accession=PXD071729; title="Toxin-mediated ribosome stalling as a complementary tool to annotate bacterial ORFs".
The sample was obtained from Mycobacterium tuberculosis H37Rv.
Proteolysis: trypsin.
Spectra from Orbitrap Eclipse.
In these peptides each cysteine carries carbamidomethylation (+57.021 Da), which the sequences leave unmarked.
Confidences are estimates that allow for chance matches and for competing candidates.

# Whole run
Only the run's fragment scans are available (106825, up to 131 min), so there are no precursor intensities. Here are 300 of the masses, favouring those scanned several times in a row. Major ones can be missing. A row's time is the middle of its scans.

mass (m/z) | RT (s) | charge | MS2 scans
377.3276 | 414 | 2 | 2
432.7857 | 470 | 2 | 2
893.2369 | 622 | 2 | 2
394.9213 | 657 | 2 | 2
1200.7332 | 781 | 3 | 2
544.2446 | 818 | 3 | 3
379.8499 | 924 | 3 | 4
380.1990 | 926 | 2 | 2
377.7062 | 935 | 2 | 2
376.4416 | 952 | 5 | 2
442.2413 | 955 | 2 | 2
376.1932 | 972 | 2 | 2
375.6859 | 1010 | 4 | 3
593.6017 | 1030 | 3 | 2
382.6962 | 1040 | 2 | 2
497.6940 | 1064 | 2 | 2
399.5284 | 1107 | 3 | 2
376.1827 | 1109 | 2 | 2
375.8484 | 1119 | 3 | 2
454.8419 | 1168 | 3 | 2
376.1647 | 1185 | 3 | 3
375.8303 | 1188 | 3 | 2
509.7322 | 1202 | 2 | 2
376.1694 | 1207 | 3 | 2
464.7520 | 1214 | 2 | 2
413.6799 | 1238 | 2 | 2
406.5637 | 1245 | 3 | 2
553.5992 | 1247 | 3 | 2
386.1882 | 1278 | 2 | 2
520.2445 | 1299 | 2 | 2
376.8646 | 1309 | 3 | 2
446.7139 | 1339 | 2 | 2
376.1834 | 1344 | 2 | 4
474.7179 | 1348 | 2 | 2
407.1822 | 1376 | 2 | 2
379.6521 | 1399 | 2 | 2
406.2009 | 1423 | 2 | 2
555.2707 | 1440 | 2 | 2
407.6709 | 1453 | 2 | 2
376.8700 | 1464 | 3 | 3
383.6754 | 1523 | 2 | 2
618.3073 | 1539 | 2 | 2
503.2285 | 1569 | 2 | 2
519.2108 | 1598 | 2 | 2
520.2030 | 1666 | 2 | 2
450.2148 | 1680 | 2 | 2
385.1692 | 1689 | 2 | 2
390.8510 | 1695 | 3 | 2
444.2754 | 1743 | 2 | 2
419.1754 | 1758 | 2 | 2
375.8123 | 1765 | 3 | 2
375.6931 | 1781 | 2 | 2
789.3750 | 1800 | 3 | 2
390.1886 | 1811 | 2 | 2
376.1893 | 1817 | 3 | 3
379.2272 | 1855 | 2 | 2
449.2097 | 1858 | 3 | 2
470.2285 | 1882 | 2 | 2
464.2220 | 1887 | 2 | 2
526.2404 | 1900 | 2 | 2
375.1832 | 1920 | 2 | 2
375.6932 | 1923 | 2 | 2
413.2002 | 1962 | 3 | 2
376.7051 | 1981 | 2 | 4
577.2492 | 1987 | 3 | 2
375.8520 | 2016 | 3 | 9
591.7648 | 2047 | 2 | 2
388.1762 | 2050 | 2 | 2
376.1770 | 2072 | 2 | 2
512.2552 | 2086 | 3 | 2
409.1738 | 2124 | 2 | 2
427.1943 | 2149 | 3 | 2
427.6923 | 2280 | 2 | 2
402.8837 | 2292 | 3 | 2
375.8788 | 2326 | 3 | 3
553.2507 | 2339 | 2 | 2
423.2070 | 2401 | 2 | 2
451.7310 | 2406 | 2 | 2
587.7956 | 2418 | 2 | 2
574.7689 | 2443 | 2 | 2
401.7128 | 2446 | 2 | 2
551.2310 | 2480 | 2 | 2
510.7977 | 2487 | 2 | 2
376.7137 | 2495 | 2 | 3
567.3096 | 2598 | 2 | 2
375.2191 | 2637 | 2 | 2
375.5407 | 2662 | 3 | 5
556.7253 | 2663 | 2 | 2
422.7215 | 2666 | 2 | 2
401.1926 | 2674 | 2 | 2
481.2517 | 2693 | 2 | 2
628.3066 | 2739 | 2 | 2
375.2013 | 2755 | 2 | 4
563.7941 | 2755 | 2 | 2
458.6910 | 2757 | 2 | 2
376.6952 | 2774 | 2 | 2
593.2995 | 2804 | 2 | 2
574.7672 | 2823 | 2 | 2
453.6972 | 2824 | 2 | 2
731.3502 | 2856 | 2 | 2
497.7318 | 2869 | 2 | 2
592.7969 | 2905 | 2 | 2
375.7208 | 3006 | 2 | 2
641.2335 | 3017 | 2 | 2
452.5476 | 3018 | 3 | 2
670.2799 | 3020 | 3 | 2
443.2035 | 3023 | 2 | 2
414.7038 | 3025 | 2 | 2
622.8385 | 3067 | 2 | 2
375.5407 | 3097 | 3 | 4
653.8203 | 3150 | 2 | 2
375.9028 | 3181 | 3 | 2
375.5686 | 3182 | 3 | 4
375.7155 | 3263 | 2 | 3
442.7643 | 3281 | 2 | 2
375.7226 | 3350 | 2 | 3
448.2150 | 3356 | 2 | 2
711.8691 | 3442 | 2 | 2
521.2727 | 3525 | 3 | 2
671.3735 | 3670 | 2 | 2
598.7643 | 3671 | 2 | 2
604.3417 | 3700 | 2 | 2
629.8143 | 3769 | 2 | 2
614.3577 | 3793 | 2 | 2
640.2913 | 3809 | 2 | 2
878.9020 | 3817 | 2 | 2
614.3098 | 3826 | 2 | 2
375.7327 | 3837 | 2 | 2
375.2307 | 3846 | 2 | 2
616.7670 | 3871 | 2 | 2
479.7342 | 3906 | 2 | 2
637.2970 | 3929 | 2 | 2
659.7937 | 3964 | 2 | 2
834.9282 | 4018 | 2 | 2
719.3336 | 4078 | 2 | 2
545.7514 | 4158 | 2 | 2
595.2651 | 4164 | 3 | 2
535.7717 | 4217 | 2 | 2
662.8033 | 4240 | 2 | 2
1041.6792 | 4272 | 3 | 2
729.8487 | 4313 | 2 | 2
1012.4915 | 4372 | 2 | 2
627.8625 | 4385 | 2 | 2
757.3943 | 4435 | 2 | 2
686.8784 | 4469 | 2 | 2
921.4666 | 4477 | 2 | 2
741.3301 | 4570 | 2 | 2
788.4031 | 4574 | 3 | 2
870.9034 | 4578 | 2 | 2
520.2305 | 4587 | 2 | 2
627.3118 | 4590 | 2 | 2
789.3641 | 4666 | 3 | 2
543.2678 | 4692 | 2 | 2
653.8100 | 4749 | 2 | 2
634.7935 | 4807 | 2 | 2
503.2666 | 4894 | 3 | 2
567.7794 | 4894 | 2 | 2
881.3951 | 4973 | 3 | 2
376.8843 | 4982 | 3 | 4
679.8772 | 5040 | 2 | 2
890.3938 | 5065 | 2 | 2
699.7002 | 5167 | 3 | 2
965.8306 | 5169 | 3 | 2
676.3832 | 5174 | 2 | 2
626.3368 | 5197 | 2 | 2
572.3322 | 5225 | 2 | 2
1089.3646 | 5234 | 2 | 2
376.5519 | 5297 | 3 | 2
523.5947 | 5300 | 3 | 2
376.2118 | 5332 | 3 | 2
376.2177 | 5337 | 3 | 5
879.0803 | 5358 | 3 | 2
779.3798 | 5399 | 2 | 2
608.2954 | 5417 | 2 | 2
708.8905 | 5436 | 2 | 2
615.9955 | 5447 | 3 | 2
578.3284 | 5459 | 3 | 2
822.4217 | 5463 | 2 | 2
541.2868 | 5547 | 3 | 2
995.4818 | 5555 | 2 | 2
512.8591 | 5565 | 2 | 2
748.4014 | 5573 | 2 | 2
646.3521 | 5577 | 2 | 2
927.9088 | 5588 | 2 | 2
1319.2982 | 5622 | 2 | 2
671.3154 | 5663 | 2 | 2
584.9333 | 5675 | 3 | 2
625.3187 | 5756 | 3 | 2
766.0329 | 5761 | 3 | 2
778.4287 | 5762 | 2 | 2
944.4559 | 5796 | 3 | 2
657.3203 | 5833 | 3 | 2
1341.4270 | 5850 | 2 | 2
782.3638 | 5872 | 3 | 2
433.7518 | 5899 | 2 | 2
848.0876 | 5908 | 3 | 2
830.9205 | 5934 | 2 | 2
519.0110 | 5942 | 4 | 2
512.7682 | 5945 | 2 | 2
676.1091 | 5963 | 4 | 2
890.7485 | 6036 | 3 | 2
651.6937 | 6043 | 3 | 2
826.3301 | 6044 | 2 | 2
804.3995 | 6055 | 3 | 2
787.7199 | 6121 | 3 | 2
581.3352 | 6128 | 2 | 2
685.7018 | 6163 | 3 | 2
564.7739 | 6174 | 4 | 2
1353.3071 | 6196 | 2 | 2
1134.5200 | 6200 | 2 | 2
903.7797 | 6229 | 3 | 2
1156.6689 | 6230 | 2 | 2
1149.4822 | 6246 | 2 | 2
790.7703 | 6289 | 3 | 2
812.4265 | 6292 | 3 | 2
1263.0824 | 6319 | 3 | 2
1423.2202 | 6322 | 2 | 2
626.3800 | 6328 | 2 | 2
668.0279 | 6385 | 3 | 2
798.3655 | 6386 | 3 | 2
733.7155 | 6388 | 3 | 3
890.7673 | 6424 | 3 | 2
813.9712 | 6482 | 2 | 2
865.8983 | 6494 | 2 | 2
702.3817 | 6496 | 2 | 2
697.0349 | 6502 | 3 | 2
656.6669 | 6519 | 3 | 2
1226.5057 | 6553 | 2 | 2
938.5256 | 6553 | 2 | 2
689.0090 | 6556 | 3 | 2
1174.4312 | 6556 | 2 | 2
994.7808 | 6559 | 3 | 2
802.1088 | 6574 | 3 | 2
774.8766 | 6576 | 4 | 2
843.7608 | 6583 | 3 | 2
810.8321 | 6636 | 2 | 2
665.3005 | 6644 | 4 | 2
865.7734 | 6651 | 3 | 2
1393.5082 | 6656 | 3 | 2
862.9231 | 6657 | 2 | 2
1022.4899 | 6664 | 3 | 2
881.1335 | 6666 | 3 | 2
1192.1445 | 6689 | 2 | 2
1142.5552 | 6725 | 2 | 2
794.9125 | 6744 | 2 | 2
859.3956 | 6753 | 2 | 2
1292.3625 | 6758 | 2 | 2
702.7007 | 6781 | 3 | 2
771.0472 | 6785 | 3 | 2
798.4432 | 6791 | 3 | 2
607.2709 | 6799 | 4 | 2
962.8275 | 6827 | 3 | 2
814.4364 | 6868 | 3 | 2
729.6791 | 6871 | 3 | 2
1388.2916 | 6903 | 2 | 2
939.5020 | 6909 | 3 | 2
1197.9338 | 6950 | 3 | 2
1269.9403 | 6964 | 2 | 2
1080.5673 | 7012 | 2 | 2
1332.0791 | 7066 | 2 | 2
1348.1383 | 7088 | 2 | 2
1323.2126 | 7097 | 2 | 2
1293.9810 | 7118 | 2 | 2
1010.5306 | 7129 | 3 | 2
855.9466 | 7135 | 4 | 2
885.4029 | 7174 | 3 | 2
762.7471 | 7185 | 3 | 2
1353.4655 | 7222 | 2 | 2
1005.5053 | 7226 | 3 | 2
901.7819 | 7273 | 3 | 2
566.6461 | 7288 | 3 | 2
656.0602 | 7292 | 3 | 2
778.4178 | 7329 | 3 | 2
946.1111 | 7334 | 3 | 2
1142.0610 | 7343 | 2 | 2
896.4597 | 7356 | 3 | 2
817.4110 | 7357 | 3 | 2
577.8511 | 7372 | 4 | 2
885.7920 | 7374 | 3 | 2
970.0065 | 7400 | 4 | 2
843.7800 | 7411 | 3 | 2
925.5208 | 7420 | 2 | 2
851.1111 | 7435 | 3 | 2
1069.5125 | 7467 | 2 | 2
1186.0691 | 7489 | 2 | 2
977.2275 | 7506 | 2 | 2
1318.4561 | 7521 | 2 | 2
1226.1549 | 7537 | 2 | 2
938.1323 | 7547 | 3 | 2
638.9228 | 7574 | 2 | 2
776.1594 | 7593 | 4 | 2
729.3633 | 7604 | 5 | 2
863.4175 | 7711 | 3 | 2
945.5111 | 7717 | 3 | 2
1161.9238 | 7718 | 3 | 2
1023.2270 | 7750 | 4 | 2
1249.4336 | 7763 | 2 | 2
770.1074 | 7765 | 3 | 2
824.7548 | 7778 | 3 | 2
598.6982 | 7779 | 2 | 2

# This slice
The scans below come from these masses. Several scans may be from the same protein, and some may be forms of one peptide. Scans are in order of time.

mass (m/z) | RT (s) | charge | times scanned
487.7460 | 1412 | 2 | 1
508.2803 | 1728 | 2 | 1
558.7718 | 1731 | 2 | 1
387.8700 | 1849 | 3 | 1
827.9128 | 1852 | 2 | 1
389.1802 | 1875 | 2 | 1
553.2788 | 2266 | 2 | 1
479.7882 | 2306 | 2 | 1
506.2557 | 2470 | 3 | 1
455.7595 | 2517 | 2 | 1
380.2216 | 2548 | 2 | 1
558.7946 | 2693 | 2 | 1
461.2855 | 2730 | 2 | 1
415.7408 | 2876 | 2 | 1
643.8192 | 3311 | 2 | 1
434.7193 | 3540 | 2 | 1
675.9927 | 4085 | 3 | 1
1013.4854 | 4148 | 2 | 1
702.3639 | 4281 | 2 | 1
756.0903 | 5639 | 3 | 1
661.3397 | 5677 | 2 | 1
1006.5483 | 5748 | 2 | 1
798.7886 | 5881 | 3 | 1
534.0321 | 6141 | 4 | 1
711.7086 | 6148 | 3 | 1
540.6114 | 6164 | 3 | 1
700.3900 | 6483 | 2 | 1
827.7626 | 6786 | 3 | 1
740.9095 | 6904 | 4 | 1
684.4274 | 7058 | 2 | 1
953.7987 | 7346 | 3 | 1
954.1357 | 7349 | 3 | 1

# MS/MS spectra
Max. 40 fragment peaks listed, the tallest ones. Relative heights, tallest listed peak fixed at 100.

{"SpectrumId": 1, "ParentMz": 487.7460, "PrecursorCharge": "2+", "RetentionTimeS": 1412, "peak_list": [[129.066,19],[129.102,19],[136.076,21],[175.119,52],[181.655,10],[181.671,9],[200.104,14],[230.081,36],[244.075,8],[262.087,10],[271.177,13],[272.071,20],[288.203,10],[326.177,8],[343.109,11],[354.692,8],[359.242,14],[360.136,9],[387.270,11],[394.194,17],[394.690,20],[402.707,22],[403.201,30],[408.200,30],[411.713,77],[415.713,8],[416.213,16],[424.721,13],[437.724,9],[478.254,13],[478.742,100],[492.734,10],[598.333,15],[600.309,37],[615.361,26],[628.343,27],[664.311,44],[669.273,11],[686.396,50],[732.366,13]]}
Top candidate: QCAQQAIR - 99%
From: Transcription termination/antitermination protein NusA (nusA, A0A2I7WAU9)
Fragment matches: y1 = 175.119, y2 = 288.203, y3 = 359.242, y5 = 615.361, y6 = 686.396, b3 = 360.136, y2-NH3 = 271.177, y5-NH3 = 598.333, b2-NH3 = 272.071, b3-NH3 = 343.109, b6-H2O = 669.273, parent-H2O++ = 478.742

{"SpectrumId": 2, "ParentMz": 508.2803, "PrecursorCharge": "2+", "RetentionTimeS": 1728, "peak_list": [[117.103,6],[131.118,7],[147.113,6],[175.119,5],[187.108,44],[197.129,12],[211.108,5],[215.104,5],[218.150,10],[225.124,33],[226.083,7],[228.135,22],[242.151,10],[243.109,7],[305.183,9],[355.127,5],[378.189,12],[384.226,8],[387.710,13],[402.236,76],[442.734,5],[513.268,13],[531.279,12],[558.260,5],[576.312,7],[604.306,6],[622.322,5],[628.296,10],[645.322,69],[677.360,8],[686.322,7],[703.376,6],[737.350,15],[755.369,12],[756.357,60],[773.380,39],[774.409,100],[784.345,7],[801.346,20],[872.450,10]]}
Top candidate: IQPTTVNSR - 99%
From: Carboxypeptidase Rv3627c (Rv3627c, O06380)
Fragment matches: y1 = 175.119, y5 = 576.312, y6 = 677.360, y7 = 774.409, y7++ = 387.710, b2 = 242.151, y8-H2O++ = 442.734, b2-NH3 = 225.124, PTTVN internal = 513.268

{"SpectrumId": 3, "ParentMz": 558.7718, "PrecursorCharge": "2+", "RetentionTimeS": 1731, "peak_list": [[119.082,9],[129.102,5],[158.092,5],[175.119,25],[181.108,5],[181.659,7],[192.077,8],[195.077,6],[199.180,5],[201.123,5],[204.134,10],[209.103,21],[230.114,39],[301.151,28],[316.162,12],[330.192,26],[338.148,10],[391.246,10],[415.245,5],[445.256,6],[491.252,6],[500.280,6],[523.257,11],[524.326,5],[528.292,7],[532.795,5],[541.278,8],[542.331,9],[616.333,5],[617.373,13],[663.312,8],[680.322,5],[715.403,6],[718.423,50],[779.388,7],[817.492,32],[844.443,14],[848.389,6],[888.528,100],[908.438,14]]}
Top candidate: AHEVTM[Oxidation]LDGK - 98%
From: Glutamate synthase [NADPH] small chain (gltD, P9WN19)
Fragment matches: y2 = 204.134, y6 = 680.322, y7 = 779.388, y8 = 908.438, y9++ = 523.257, b2 = 209.103, b3 = 338.148, y1-H2O = 129.102, y3-H2O = 301.151, y6-CH4SO = 616.333, y6-NH3 = 663.312, y8-CH4SO = 844.443, y9-CH4SO++ = 491.252, a2 = 181.108
Looks chimeric with: TQAVTSNLKR/2 at m/z 559.32, with y1 = 175.119, b2 = 230.114, y5 = 617.373, y6 = 718.423, y7 = 817.492, y8 = 888.528

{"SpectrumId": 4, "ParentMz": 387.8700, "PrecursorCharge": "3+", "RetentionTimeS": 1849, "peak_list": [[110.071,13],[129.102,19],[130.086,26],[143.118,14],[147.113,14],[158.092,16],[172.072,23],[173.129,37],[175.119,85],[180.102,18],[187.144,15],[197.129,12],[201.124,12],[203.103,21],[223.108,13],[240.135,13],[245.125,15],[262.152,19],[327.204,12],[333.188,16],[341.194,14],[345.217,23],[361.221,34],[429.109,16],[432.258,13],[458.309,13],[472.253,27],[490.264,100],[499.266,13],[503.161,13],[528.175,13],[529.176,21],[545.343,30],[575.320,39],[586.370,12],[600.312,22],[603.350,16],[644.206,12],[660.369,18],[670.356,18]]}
Top candidate: TTLM[Oxidation]VTGTHGK - 90%
From: UDP-N-acetylmuramate--L-alanine ligase (murC, P9WJL7)
Fragment matches: y1 = 147.113, y3 = 341.194, y5 = 499.266, y6 = 600.312, b2 = 203.103, y1-H2O = 129.102, y1-NH3 = 130.086, imm H = 110.071
Looks chimeric with: NGIEVSR/2 at m/z 387.71, with b2 = 172.072, y1 = 175.119, y2 = 262.152, y3 = 361.221, y4 = 490.264, y5 = 603.350, y6 = 660.369

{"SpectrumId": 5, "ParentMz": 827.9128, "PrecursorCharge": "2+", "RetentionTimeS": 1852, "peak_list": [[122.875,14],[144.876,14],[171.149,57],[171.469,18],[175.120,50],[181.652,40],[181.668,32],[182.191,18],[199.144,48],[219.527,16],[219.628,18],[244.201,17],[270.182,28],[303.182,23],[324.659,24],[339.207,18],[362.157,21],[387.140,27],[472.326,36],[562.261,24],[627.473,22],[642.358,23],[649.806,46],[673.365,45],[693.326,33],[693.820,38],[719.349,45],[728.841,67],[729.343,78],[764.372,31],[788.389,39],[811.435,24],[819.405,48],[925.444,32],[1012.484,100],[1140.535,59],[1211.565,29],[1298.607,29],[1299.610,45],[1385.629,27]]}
Top candidate: VVASSAQSHDEQLQR - 99%
From: Probable oxidoreductase (Rv0068, O53613)
Fragment matches: y1 = 175.120, y2 = 303.182, y5 = 673.365, y6 = 788.389, y7 = 925.444, y8 = 1012.484, y9 = 1140.535, y10 = 1211.565, y11 = 1298.607, y11++ = 649.806, y12 = 1385.629, y12++ = 693.326, y13++ = 728.841, b2 = 199.144, b3 = 270.182, y9-NH3++ = 562.261, b4-H2O = 339.207, a2 = 171.149, parent-NH3++ = 819.405, y13++ 13C = 729.343, y11 13C = 1299.610

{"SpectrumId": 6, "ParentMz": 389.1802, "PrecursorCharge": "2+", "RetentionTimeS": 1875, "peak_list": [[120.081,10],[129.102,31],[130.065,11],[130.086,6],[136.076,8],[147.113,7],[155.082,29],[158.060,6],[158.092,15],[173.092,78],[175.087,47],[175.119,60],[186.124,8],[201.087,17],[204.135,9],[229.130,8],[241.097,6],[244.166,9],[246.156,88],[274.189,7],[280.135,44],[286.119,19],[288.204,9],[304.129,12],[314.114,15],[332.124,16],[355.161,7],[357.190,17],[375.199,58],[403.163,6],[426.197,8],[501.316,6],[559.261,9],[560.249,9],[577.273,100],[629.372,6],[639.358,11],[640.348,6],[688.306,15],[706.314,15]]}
Top candidate: not identified

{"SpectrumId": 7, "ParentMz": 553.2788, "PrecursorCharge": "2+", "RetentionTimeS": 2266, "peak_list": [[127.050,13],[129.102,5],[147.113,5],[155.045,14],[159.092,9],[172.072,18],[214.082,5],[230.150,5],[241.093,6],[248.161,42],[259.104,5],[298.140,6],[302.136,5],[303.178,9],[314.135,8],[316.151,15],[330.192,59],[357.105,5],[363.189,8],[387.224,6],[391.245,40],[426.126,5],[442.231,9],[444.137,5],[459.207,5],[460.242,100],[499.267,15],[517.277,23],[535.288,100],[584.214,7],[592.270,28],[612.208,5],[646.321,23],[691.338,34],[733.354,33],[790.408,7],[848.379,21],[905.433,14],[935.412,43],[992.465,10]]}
Top candidate: LSDVVSSDGAR - 99%
From: Possible peroxidase BpoB (Non-haem peroxidase) (bpoB, O06575)
Fragment matches: y3 = 303.178, y6 = 592.270, y7 = 691.338, y8 = 790.408, y9 = 905.433, y10 = 992.465, b3 = 316.151, b3-H2O = 298.140
Looks chimeric with: GNSDSWPDTK/2 at m/z 553.74, with y1 = 147.113, b2 = 172.072, y2 = 248.161, b3 = 259.104, y3 = 363.189, y4 = 460.242, y5 = 646.321, y6 = 733.354, y7 = 848.379, y8 = 935.412

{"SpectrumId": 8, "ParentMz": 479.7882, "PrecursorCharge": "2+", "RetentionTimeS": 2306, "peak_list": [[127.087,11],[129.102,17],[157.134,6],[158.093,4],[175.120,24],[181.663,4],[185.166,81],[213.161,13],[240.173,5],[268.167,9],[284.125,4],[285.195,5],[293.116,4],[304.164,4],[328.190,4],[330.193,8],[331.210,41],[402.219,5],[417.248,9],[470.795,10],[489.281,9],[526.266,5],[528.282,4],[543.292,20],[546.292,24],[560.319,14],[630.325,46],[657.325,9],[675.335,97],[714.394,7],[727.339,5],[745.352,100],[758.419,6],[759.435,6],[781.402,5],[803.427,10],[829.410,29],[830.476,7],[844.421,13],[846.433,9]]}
Top candidate: KAGLVISDR - 90%
From: Possible transcriptional regulatory protein (Probably ArsR-family) (Rv2640c, I6Y1A7)
Fragment matches: y1 = 175.120, y7 = 759.435, y8 = 830.476, y1-NH3 = 158.093
Looks chimeric with: LVDSPDGVR/2 at m/z 479.26, with b2 = 213.161, y3 = 331.210, y5 = 543.292, y6 = 630.325, y7 = 745.352, y8 = 844.421

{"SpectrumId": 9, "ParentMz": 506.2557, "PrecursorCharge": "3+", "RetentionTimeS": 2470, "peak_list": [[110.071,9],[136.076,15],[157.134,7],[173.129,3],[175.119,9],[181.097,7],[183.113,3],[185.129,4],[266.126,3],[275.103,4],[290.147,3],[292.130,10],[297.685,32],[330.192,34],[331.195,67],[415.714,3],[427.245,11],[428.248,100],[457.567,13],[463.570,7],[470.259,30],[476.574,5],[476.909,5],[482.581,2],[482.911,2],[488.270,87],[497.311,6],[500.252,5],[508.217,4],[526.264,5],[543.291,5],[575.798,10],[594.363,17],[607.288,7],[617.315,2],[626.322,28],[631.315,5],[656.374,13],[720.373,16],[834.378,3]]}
Top candidate: AGHTVTVFEREDR - 90%
From: Glutamate synthase [NADPH] small chain (gltD, P9WN19)
Fragment matches: y1 = 175.119, y2 = 290.147, y8++ = 526.264, y9++ = 575.798, y10++ = 626.322, y11+++ = 463.570, y12+++ = 482.581, b3 = 266.126, y6-NH3 = 834.378, y10-H2O++ = 617.315, parent-H2O+++ = 500.252, imm H = 110.071, y12+++ 13C = 482.911

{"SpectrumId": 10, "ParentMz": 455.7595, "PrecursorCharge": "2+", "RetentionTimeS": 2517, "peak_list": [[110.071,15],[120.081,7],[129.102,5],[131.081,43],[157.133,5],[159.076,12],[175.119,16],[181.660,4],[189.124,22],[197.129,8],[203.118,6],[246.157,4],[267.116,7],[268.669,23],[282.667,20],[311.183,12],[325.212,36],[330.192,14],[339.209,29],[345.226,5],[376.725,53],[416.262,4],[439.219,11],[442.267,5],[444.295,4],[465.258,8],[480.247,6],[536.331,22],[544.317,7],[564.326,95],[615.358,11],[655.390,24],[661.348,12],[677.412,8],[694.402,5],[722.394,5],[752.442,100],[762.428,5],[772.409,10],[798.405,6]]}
Top candidate: SAPGRPGVLG - 90%
From: UDP-N-acetylmuramate--L-alanine ligase (murC, P9WJL7)
Fragment matches: y2 = 189.124, y5 = 442.267, y7 = 655.390, y8 = 752.442, y8++ = 376.725, b2 = 159.076, b8 = 722.394, a2 = 131.081, a8 = 694.402, PGR internal = 311.183, PGRPG internal = 465.258, PGRPGV internal = 564.326
Looks chimeric with: M[Oxidation]FAQQLR/2 at m/z 455.23, with y1 = 175.119, y3 = 416.262, y4 = 544.317, y5 = 615.358, y6 = 762.428

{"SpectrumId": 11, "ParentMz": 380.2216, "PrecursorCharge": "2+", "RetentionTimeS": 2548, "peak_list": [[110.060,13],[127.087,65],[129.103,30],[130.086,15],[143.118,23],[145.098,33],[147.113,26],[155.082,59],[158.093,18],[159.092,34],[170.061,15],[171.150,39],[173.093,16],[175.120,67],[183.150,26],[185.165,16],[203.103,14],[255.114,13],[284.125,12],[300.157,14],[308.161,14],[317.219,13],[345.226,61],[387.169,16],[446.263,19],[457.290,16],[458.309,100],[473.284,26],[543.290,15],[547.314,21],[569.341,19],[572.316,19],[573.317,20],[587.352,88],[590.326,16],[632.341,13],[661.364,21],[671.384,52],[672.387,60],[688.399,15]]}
Top candidate: ATELGIR - 99%
From: UDP-N-acetylmuramate--L-alanine ligase (murC, P9WJL7)
Fragment matches: y1 = 175.120, y3 = 345.226, y4 = 458.309, y5 = 587.352, y6 = 688.399, b2 = 173.093, y1-NH3 = 158.093, y5-H2O = 569.341, b2-H2O = 155.082, b3-H2O = 284.125, a2 = 145.098, ELG internal = 300.157

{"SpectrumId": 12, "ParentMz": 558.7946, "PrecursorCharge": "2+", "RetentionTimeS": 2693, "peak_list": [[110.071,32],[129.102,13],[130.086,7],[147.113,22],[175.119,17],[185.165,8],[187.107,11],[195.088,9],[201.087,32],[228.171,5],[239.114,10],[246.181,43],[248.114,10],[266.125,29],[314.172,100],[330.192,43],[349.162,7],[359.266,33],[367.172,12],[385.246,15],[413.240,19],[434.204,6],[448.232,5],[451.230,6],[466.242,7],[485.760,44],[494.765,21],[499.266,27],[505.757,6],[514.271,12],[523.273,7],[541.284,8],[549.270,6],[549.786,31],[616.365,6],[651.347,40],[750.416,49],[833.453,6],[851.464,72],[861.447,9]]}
Top candidate: AGHTVTVFER - 99%
From: Glutamate synthase [NADPH] small chain (gltD, P9WN19)
Fragment matches: y1 = 175.119, y3 = 451.230, y5 = 651.347, y6 = 750.416, y7 = 851.464, y8++ = 494.765, y9++ = 523.273, b3 = 266.125, b4 = 367.172, b5 = 466.242, y3-NH3 = 434.204, y7-H2O = 833.453, y8-H2O++ = 485.760, y9-H2O++ = 514.271, b3-H2O = 248.114, b4-H2O = 349.162, b5-H2O = 448.232, parent-H2O++ = 549.786, GH internal = 195.088, HT internal = 239.114, imm H = 110.071

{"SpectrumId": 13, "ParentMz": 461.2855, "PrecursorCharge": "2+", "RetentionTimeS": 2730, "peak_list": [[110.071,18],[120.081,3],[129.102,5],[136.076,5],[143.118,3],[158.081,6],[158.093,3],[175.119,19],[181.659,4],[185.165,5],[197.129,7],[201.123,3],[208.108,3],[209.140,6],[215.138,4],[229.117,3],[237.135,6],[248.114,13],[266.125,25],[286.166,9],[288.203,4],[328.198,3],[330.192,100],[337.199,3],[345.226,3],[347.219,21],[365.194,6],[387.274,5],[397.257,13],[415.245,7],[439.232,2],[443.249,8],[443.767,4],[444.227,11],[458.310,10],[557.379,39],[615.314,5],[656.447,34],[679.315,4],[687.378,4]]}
Top candidate: GAHVVLAVR - 99%
From: Probable oxidoreductase (Rv0068, O53613)
Fragment matches: y1 = 175.119, y3 = 345.226, y4 = 458.310, y5 = 557.379, y6 = 656.447, y7++ = 397.257, b3 = 266.125, b4 = 365.194, y1-NH3 = 158.093, y3-NH3 = 328.198, b3-H2O = 248.114, a4 = 337.199, HV-CO internal = 209.140, HV internal = 237.135, imm H = 110.071

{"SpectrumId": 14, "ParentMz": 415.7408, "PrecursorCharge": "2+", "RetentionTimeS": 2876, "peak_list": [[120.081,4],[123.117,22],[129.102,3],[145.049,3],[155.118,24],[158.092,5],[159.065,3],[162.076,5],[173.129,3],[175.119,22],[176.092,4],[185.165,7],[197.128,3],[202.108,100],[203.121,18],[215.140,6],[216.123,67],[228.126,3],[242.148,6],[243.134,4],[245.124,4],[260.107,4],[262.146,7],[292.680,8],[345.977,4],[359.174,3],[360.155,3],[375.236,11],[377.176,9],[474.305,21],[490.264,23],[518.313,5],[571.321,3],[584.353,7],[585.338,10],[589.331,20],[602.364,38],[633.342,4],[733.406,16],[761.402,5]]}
Top candidate: AGLVISDR - 99%
From: Possible transcriptional regulatory protein (Probably ArsR-family) (Rv2640c, I6Y1A7)
Fragment matches: y1 = 175.119, y3 = 377.176, y4 = 490.264, y5 = 589.331, b3 = 242.148, y1-NH3 = 158.092, y3-H2O = 359.174, y3-NH3 = 360.155, y5-H2O = 571.321
Looks chimeric with: VMQVLSR/2 at m/z 416.74, with y3 = 375.236, y4 = 474.305, y5 = 602.364, y6 = 733.406

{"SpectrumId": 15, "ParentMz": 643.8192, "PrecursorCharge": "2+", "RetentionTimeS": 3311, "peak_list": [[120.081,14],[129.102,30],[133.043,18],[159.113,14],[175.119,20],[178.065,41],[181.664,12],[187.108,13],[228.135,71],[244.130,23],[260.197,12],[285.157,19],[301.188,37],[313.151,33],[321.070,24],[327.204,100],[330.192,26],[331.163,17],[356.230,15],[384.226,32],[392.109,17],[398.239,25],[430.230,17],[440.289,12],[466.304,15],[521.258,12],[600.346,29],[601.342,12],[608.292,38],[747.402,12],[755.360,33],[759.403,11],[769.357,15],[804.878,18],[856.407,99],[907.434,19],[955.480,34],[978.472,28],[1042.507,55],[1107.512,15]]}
Top candidate: SGVSVTFSGDTTK isolated at M+1 - 99%
From: Conserved protein (atsH, P72062)
Fragment matches: y5 = 521.258, y6 = 608.292, y7 = 755.360, y8 = 856.407, y9 = 955.480, y10 = 1042.507, b3 = 244.130, b4 = 331.163, b5 = 430.230, y1-H2O = 129.102, b4-H2O = 313.151, imm F = 120.081

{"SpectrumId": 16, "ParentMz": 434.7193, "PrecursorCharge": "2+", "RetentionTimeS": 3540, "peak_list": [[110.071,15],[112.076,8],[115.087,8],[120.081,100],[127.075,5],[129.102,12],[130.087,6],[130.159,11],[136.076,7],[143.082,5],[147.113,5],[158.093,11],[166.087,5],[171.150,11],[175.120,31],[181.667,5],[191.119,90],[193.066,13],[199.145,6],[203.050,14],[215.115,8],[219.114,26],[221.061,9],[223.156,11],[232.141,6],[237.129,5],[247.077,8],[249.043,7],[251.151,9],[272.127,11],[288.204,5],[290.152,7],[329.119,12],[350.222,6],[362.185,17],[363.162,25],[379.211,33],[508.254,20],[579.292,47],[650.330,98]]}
Top candidate: AFAAEFGR - 99%
From: UDP-N-acetylmuramate--L-alanine ligase (murC, P9WJL7)
Fragment matches: y1 = 175.120, y2 = 232.141, y3 = 379.211, y4 = 508.254, y5 = 579.292, y6 = 650.330, b2 = 219.114, b3 = 290.152, y1-NH3 = 158.093, y2-NH3 = 215.115, y3-NH3 = 362.185, a2 = 191.119, AA-CO internal = 115.087, AA internal = 143.082, AAE internal = 272.127, imm F = 120.081

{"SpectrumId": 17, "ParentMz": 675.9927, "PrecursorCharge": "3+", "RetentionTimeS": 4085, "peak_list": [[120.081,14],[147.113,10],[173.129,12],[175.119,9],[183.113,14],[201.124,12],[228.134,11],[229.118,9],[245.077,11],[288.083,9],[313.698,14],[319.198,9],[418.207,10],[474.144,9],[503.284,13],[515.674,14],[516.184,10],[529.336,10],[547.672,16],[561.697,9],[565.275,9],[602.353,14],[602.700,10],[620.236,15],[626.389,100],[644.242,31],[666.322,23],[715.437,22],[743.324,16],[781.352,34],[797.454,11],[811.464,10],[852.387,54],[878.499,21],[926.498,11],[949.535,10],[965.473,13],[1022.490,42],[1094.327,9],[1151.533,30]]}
Top candidate: VQEGDDVLDEDGQPPITAK - 99%
From: Glutamate synthase [NADPH] small chain (gltD, P9WN19)
Fragment matches: y1 = 147.113, y3 = 319.198, y5 = 529.336, y6 = 626.389, y6++ = 313.698, y8 = 811.464, y9 = 926.498, b2 = 228.134, b6 = 644.242, b7 = 743.324, y2-NH3 = 201.124, GDD internal = 288.083
Looks chimeric with: VTEGLADTFGADR/2 at m/z 676.33, with y1 = 175.119, y4 = 418.207, y5 = 565.275, y6 = 666.322, y7 = 781.352, y8 = 852.387, y9 = 965.473, y10 = 1022.490, y11 = 1151.533

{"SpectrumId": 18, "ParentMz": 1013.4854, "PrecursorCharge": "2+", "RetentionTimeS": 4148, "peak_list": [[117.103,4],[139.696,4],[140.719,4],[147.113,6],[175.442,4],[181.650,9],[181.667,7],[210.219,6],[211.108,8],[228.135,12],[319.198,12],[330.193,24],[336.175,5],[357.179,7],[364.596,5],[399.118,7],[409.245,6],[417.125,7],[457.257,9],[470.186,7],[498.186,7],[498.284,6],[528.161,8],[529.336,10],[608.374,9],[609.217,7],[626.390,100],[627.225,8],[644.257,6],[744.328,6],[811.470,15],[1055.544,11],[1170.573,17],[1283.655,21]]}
Same neutral mass as scan 17, in a different charge state. The peaks in common include that scan's b2, b6, y1, y3, y5, y6 and y8.
Top candidate: VQEGDDVLDEDGQPPITAK - 99%
From: Glutamate synthase [NADPH] small chain (gltD, P9WN19)
Fragment matches: y1 = 147.113, y3 = 319.198, y5 = 529.336, y6 = 626.390, y8 = 811.470, y10 = 1055.544, y11 = 1170.573, y12 = 1283.655, b2 = 228.135, b3 = 357.179, b6 = 644.257, y6-H2O = 608.374, b2-NH3 = 211.108, b6-NH3 = 627.225, PPIT internal = 409.245, EGDD internal = 417.125

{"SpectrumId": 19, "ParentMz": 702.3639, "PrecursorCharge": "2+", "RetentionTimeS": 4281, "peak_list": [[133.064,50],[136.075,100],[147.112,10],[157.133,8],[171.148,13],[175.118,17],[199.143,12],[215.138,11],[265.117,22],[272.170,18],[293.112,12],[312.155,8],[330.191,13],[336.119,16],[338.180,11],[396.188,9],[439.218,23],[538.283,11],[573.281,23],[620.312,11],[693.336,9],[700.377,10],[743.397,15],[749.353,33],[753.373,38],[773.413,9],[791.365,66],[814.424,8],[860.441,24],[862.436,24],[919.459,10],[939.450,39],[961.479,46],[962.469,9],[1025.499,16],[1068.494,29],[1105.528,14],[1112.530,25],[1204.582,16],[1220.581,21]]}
Top candidate: VTEIGLPPGSDYR - 90%
From: Conserved protein (atsH, P72062)
Fragment matches: y1 = 175.118, y2 = 338.180, y7 = 791.365, y7++ = 396.188, b3-H2O = 312.155, imm Y = 136.075
Looks chimeric with: DGYEWSQVYEK/2 at m/z 702.31, with y1 = 147.112, b3 = 336.119, y3 = 439.218, y4 = 538.283, y6 = 753.373, y7 = 939.450, y8 = 1068.494

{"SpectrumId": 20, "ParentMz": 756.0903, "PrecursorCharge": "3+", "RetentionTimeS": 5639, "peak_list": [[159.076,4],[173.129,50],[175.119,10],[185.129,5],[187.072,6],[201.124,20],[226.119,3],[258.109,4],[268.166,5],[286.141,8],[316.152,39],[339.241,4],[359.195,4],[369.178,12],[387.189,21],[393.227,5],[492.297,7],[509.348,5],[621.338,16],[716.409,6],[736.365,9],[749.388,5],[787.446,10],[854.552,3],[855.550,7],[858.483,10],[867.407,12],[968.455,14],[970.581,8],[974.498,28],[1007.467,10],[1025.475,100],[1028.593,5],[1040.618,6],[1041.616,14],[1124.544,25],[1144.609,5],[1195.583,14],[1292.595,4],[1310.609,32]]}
Top candidate: LTGQTVAVVGSGPAGLAAAQQLTR - 60%
From: Glutamate synthase [NADPH] small chain (gltD, P9WN19), if the peptide is right
Fragment matches: y1 = 175.119, y6 = 716.409, y7 = 787.446, y8 = 858.483, y10 = 1028.593
Looks chimeric with: TVDAVGTMDEVFAR/2 at m/z 755.86, with b2 = 201.124, b3 = 316.152, b4 = 387.189, y3 = 393.227, y4 = 492.297, y5 = 621.338, y6 = 736.365, y7 = 867.407, y8 = 968.455, y9 = 1025.475, y10 = 1124.544, y11 = 1195.583, y12 = 1310.609

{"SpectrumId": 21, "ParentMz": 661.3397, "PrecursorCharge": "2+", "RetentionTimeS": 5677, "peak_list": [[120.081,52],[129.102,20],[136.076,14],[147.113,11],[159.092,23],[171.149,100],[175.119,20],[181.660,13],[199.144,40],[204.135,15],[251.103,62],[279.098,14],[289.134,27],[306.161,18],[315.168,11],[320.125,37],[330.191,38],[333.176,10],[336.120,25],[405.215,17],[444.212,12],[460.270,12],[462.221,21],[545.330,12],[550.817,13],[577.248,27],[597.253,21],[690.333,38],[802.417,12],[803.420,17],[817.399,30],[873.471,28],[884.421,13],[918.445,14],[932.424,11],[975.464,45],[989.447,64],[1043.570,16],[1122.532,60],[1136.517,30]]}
Top candidate: VVFGDILDEEGK isolated at M+1 - 90%
From: 3-alpha-(or 20-beta)-hydroxysteroid dehydrogenase (fabG3, P9WGT1)
Fragment matches: y1 = 147.113, y2 = 204.135, y3 = 333.176, y4 = 462.221, y5 = 577.248, y6 = 690.333, y7 = 803.420, y8 = 918.445, y9 = 975.464, y10 = 1122.532, b2 = 199.144, y1-H2O = 129.102, y3-H2O = 315.168, y4-H2O = 444.212, a2 = 171.149, FGD internal = 320.125, imm F = 120.081
Looks chimeric with: WFGDGNADWVR/2 at m/z 661.80, with y1 = 175.119, y3 = 460.270, y7 = 817.399, y8 = 932.424, y9 = 989.447, y10 = 1136.517

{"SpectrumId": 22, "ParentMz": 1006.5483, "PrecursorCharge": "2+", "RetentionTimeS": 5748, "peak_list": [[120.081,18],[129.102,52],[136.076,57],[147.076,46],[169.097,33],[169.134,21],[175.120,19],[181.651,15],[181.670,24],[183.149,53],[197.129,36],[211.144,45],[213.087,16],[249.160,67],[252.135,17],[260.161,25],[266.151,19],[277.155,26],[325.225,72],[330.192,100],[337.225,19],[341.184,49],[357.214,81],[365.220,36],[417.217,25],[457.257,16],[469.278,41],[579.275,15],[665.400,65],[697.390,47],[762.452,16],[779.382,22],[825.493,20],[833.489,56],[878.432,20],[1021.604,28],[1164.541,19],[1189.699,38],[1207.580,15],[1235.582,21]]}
Top candidate: YLMGSSALPAPVKPTAAPLQ - 90%
From: Glutamate synthase [NADPH] small chain (gltD, P9WN19)
Fragment matches: y1 = 147.076, y2 = 260.161, y3 = 357.214, y7 = 697.390, y10 = 1021.604, y12 = 1189.699, b2 = 277.155, a2 = 249.160, PAP internal = 266.151, PVK internal = 325.225, PTAA internal = 341.184, PAPV internal = 365.220, imm Y = 136.076

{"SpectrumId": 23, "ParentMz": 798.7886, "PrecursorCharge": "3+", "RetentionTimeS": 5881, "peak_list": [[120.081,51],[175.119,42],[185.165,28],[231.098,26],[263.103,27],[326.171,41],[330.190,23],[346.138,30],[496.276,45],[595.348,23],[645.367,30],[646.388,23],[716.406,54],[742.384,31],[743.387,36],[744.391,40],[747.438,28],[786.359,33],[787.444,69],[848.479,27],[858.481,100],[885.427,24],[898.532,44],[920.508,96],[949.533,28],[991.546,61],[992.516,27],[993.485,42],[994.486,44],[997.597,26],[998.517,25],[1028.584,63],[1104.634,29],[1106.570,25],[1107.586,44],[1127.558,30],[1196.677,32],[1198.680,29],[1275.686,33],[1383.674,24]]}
Top candidate: KLTGQTVAVVGSGPAGLAAAQQLTR - 90%
From: Glutamate synthase [NADPH] small chain (gltD, P9WN19)
Fragment matches: y1 = 175.119, y5 = 645.367, y6 = 716.406, y7 = 787.444, y8 = 858.481, y10 = 1028.584, y12 = 1196.677, b9 = 898.532, b10 = 997.597, b13 = 1198.680
Looks chimeric with: FDTELAPEVVTFTK/2 at m/z 798.91, with b2 = 263.103, y4 = 496.276, y5 = 595.348, y8 = 920.508, y9 = 991.546, y10 = 1104.634

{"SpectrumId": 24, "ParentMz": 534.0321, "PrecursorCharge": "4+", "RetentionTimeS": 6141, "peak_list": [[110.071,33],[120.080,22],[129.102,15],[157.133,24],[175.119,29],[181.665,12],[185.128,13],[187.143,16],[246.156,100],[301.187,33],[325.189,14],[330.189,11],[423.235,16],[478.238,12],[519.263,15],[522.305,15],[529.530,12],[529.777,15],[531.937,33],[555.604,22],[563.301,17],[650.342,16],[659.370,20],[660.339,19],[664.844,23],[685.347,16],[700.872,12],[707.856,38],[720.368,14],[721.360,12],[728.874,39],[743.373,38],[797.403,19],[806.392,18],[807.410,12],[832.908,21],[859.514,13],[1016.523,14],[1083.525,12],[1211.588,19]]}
Top candidate: QGAIAVHQFEIMPRPPDAR - 90%
From: Glutamate synthase [NADPH] small chain (gltD, P9WN19)
Fragment matches: y1 = 175.119, y2 = 246.156, y11++ = 664.844, y12++ = 728.874, y13++ = 797.403, y13+++ = 531.937, b5-H2O = 423.235, b6-H2O = 522.305, b7-H2O = 659.370, b7-H2O++ = 330.189, parent-H2O++++ = 529.530, parent-NH3++++ = 529.777, AI-CO internal = 157.133, AI internal = 185.128, imm H = 110.071, imm F = 120.080

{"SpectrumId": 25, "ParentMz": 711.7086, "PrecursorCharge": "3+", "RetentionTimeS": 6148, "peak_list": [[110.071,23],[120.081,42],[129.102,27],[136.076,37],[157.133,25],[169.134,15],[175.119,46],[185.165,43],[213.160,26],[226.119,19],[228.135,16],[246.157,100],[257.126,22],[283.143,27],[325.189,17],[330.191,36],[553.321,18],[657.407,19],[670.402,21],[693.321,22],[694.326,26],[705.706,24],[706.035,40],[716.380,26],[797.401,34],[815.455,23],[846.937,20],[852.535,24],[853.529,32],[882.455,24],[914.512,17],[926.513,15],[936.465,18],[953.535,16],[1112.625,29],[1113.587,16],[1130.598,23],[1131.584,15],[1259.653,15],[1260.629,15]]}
The same neutral mass as scan 24, in a different charge state and at about the same time. Recurring here: scan 24's y1, y2 and y13++.
Top candidate: QGAIAVHQFEIMPRPPDAR - 90%
From: Glutamate synthase [NADPH] small chain (gltD, P9WN19)
Fragment matches: y1 = 175.119, y2 = 246.157, y13++ = 797.401, y14++ = 846.937, y15++ = 882.455, b3 = 257.126, parent-H2O+++ = 705.706, parent-NH3+++ = 706.035, imm H = 110.071, imm F = 120.081

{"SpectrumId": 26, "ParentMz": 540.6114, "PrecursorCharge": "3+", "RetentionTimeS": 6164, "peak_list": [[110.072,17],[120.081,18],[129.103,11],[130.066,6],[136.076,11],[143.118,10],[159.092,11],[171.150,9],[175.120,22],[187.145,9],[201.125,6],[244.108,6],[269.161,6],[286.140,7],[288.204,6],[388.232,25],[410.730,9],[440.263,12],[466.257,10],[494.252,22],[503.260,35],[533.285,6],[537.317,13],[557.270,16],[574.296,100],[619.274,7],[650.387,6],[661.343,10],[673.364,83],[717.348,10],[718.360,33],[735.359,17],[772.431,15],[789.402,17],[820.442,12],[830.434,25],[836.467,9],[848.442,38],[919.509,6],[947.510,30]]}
Top candidate: ADFDAVVLAGGATAWR - 90%
From: Glutamate synthase [NADPH] small chain (gltD, P9WN19)
Fragment matches: y1 = 175.120, y4 = 533.285, y6 = 661.343, y7 = 718.360, y8 = 789.402, b6 = 619.274, imm F = 120.081, imm W = 159.092
Looks chimeric with: GWLHPGSIVVADNVR/3 at m/z 540.63, with b2 = 244.108, y3 = 388.232, b4 = 494.252, y4 = 503.260, y5 = 574.296, y6 = 673.364, b7 = 735.359, y7 = 772.431, b8 = 848.442, b9 = 947.510

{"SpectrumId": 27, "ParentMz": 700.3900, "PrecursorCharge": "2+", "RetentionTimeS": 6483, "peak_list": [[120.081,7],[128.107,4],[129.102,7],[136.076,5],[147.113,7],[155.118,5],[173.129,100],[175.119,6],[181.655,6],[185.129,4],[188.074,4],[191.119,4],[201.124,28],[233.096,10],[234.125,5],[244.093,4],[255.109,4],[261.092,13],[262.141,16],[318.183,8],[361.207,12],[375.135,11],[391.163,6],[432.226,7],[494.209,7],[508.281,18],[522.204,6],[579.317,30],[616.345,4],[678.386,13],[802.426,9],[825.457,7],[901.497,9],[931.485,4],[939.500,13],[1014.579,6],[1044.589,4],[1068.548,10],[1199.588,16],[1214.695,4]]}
Top candidate: GQSLIVWAIAEGR - 90%
From: Glutamate synthase [NADPH] small chain (gltD, P9WN19)
Fragment matches: y1 = 175.119, y4 = 432.226, y6 = 616.345, y7 = 802.426, y8 = 901.497, y9 = 1014.579, y11 = 1214.695, b3-H2O = 255.109
Looks chimeric with: TVMENFVAFVDK/2 at m/z 700.35, with y1 = 147.113, b2 = 201.124, y2 = 262.141, y4 = 508.281, y5 = 579.317, y6 = 678.386, y7 = 825.457, y8 = 939.500, y9 = 1068.548, y10 = 1199.588

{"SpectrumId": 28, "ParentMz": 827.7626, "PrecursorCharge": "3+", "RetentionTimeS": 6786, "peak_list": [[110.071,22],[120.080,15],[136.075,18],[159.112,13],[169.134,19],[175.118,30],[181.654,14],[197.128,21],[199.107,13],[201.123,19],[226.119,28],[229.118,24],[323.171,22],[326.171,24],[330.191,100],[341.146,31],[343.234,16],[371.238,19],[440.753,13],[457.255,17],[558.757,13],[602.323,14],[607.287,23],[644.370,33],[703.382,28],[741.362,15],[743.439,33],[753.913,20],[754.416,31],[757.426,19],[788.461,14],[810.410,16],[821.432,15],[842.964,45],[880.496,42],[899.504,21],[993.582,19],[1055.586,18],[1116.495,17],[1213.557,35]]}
Top candidate: APGADYAVETPTTDVLHVVEAIGR - 90%
From: Possible peroxidase BpoB (Non-haem peroxidase) (bpoB, O06575)
Fragment matches: y1 = 175.118, y6 = 644.370, y7 = 743.439, y8 = 880.496, y8++ = 440.753, y9 = 993.582, y14++ = 753.913, b3 = 226.119, PGAD internal = 341.146, imm H = 110.071, imm Y = 136.075, y14++ 13C = 754.416

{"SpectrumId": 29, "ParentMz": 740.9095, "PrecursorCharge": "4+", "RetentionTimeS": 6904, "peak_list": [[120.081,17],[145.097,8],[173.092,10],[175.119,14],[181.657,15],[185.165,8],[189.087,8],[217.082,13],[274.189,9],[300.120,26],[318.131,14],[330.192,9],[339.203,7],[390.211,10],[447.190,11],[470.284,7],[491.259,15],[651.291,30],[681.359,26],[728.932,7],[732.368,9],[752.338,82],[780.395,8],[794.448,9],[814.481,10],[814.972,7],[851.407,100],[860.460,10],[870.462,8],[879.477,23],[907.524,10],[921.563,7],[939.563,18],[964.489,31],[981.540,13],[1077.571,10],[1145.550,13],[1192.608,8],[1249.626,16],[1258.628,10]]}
Top candidate: TAVITGANTGLGFETAAALAAHGAHVVLAVR isolated at M+1 - 60%
From: Probable oxidoreductase (Rv0068, O53613), if the peptide is right
Fragment matches: y1 = 175.119, y2 = 274.189, y9 = 921.563, y17++ = 814.481, b2 = 173.092, b11-H2O = 981.540, a2 = 145.097, imm F = 120.081

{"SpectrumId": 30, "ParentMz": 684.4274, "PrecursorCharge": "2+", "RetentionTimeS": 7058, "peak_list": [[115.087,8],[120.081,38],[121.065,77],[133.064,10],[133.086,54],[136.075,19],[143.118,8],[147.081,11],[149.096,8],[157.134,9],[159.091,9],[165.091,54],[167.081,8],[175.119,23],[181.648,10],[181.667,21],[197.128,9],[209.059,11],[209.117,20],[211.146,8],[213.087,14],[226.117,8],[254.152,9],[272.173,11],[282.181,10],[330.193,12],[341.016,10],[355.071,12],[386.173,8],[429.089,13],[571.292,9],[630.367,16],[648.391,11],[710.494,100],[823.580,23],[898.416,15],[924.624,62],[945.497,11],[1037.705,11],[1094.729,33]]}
Top candidate: AAMGLTIPVLLIR - 99%
From: Possible peroxidase BpoB (Non-haem peroxidase) (bpoB, O06575)
Fragment matches: y1 = 175.119, y6 = 710.494, y7 = 823.580, y8 = 924.624, y9 = 1037.705, y10 = 1094.729, a2 = 115.087

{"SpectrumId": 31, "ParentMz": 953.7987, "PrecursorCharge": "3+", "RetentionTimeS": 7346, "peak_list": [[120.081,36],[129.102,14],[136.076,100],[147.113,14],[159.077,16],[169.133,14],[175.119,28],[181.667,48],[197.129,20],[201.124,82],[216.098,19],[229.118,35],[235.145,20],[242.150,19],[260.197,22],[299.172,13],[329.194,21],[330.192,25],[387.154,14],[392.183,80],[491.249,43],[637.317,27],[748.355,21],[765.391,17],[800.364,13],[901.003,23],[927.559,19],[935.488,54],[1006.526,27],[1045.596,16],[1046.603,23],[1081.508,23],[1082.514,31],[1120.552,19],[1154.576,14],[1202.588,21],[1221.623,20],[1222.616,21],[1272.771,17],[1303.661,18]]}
Top candidate: DLYVIDCGLGSLNAFTNAGLQFDDLK - 90%
From: Conserved protein (atsH, P72062)
Fragment matches: y1 = 147.113, y2 = 260.197, y5 = 637.317, y6 = 765.391, y8 = 935.488, y9 = 1006.526, y10 = 1120.552, y11 = 1221.623, b2 = 229.118, b3 = 392.183, b4 = 491.249, y1-H2O = 129.102, y6-NH3 = 748.355, a2 = 201.124, TN internal = 216.098, LQ internal = 242.150, LNA internal = 299.172, imm F = 120.081, imm Y = 136.076, y11 13C = 1222.616

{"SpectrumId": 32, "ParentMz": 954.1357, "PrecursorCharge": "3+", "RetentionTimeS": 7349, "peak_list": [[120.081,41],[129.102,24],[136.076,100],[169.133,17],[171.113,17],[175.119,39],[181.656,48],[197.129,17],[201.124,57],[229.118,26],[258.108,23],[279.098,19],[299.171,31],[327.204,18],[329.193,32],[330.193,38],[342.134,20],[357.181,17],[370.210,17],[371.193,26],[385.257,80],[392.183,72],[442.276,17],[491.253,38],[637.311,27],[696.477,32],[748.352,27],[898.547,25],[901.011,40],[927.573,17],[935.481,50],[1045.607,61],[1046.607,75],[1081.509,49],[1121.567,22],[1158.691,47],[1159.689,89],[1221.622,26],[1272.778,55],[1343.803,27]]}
Top candidate: DLYVIDCGLGSLNAFTNAGLQFDDLK isolated at M+1 - 60%
From: Conserved protein (atsH, P72062), if the peptide is right
Fragment matches: y5 = 637.311, y8 = 935.481, y11 = 1221.622, b2 = 229.118, b3 = 392.183, b4 = 491.253, y1-H2O = 129.102, y6-NH3 = 748.352, a2 = 201.124, LNA internal = 299.171, AGLQ internal = 370.210, imm F = 120.081, imm Y = 136.076

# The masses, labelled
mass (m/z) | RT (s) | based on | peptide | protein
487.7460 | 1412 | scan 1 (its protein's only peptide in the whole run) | QCAQQAIR | nusA (rests on one peptide)
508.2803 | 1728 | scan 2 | IQPTTVNSR | Rv3627c
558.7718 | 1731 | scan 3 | AHEVTM[Oxidation]LDGK | gltD
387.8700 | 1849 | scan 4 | TTLM[Oxidation]VTGTHGK | murC
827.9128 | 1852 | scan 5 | VVASSAQSHDEQLQR | Probable oxidoreductase (O53613)
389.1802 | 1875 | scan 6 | unknown | -
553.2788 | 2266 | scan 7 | LSDVVSSDGAR | bpoB
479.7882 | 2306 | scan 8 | KAGLVISDR | Possible transcriptional regulatory protein (Probably ArsR-family) (I6Y1A7)
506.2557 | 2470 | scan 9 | AGHTVTVFEREDR | gltD
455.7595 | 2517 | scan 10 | SAPGRPGVLG | murC
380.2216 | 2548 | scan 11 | ATELGIR | murC
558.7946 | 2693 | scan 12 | AGHTVTVFER | gltD
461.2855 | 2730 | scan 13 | GAHVVLAVR | Probable oxidoreductase (O53613)
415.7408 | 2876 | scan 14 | AGLVISDR | Possible transcriptional regulatory protein (Probably ArsR-family) (I6Y1A7)
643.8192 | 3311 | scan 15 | SGVSVTFSGDTTK isolated at M+1 | atsH
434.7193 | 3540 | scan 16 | AFAAEFGR | murC
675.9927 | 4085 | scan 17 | VQEGDDVLDEDGQPPITAK | gltD
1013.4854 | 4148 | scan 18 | VQEGDDVLDEDGQPPITAK | gltD
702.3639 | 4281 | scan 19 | VTEIGLPPGSDYR | atsH
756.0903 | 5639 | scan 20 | LTGQTVAVVGSGPAGLAAAQQLTR (uncertain) | gltD, if the peptide is right
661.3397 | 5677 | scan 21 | VVFGDILDEEGK isolated at M+1 | fabG3
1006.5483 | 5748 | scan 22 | YLMGSSALPAPVKPTAAPLQ | gltD
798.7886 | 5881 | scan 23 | KLTGQTVAVVGSGPAGLAAAQQLTR | gltD
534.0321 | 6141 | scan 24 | QGAIAVHQFEIMPRPPDAR | gltD
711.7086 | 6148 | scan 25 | QGAIAVHQFEIMPRPPDAR | gltD
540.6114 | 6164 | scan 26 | ADFDAVVLAGGATAWR | gltD
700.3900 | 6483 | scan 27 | GQSLIVWAIAEGR | gltD
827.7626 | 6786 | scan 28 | APGADYAVETPTTDVLHVVEAIGR | bpoB
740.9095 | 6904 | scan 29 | TAVITGANTGLGFETAAALAAHGAHVVLAVR isolated at M+1 (uncertain) | Probable oxidoreductase (O53613), if the peptide is right
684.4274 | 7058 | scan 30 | AAMGLTIPVLLIR | bpoB
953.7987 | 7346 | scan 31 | DLYVIDCGLGSLNAFTNAGLQFDDLK | atsH
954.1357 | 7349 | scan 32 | DLYVIDCGLGSLNAFTNAGLQFDDLK isolated at M+1 (uncertain) | atsH, if the peptide is right

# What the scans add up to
- Scans 3, 9, 12, 17, 18, 22, 23, 24, 25, 26 and 27: 9 peptides of Glutamate synthase [NADPH] small chain (gltD, P9WN19). These scans cover residues 141-178, 228-243, 268-286, 309-327, 373-382, 448-460 and 469-488 of its 488 residues. Scan 20 may belong here too.
- Scans 4, 10, 11 and 16: 4 peptides of UDP-N-acetylmuramate--L-alanine ligase (murC, P9WJL7). These scans cover residues 116-126, 238-244, 392-399 and 485-494 of its 494 residues.
- Scans 5 and 13: 2 peptides of Probable oxidoreductase (Rv0068, O53613). These scans cover residues 38-46 and 272-286 of its 303 residues. Scan 29 may belong here too.
- Scans 7, 28 and 30: 3 peptides of Possible peroxidase BpoB (Non-haem peroxidase) (bpoB, O06575). These scans cover residues 93-116, 236-248 and 251-261 of its 302 residues.
- Scans 8 and 14: 2 peptides of Possible transcriptional regulatory protein (Probably ArsR-family) (Rv2640c, I6Y1A7). These scans cover residues 84-92 of its 119 residues.
- Scans 15, 19 and 31: 3 peptides of Conserved protein (atsH, P72062). These scans cover residues 89-114, 213-225 and 267-279 of its 375 residues. Scan 32 may belong here too.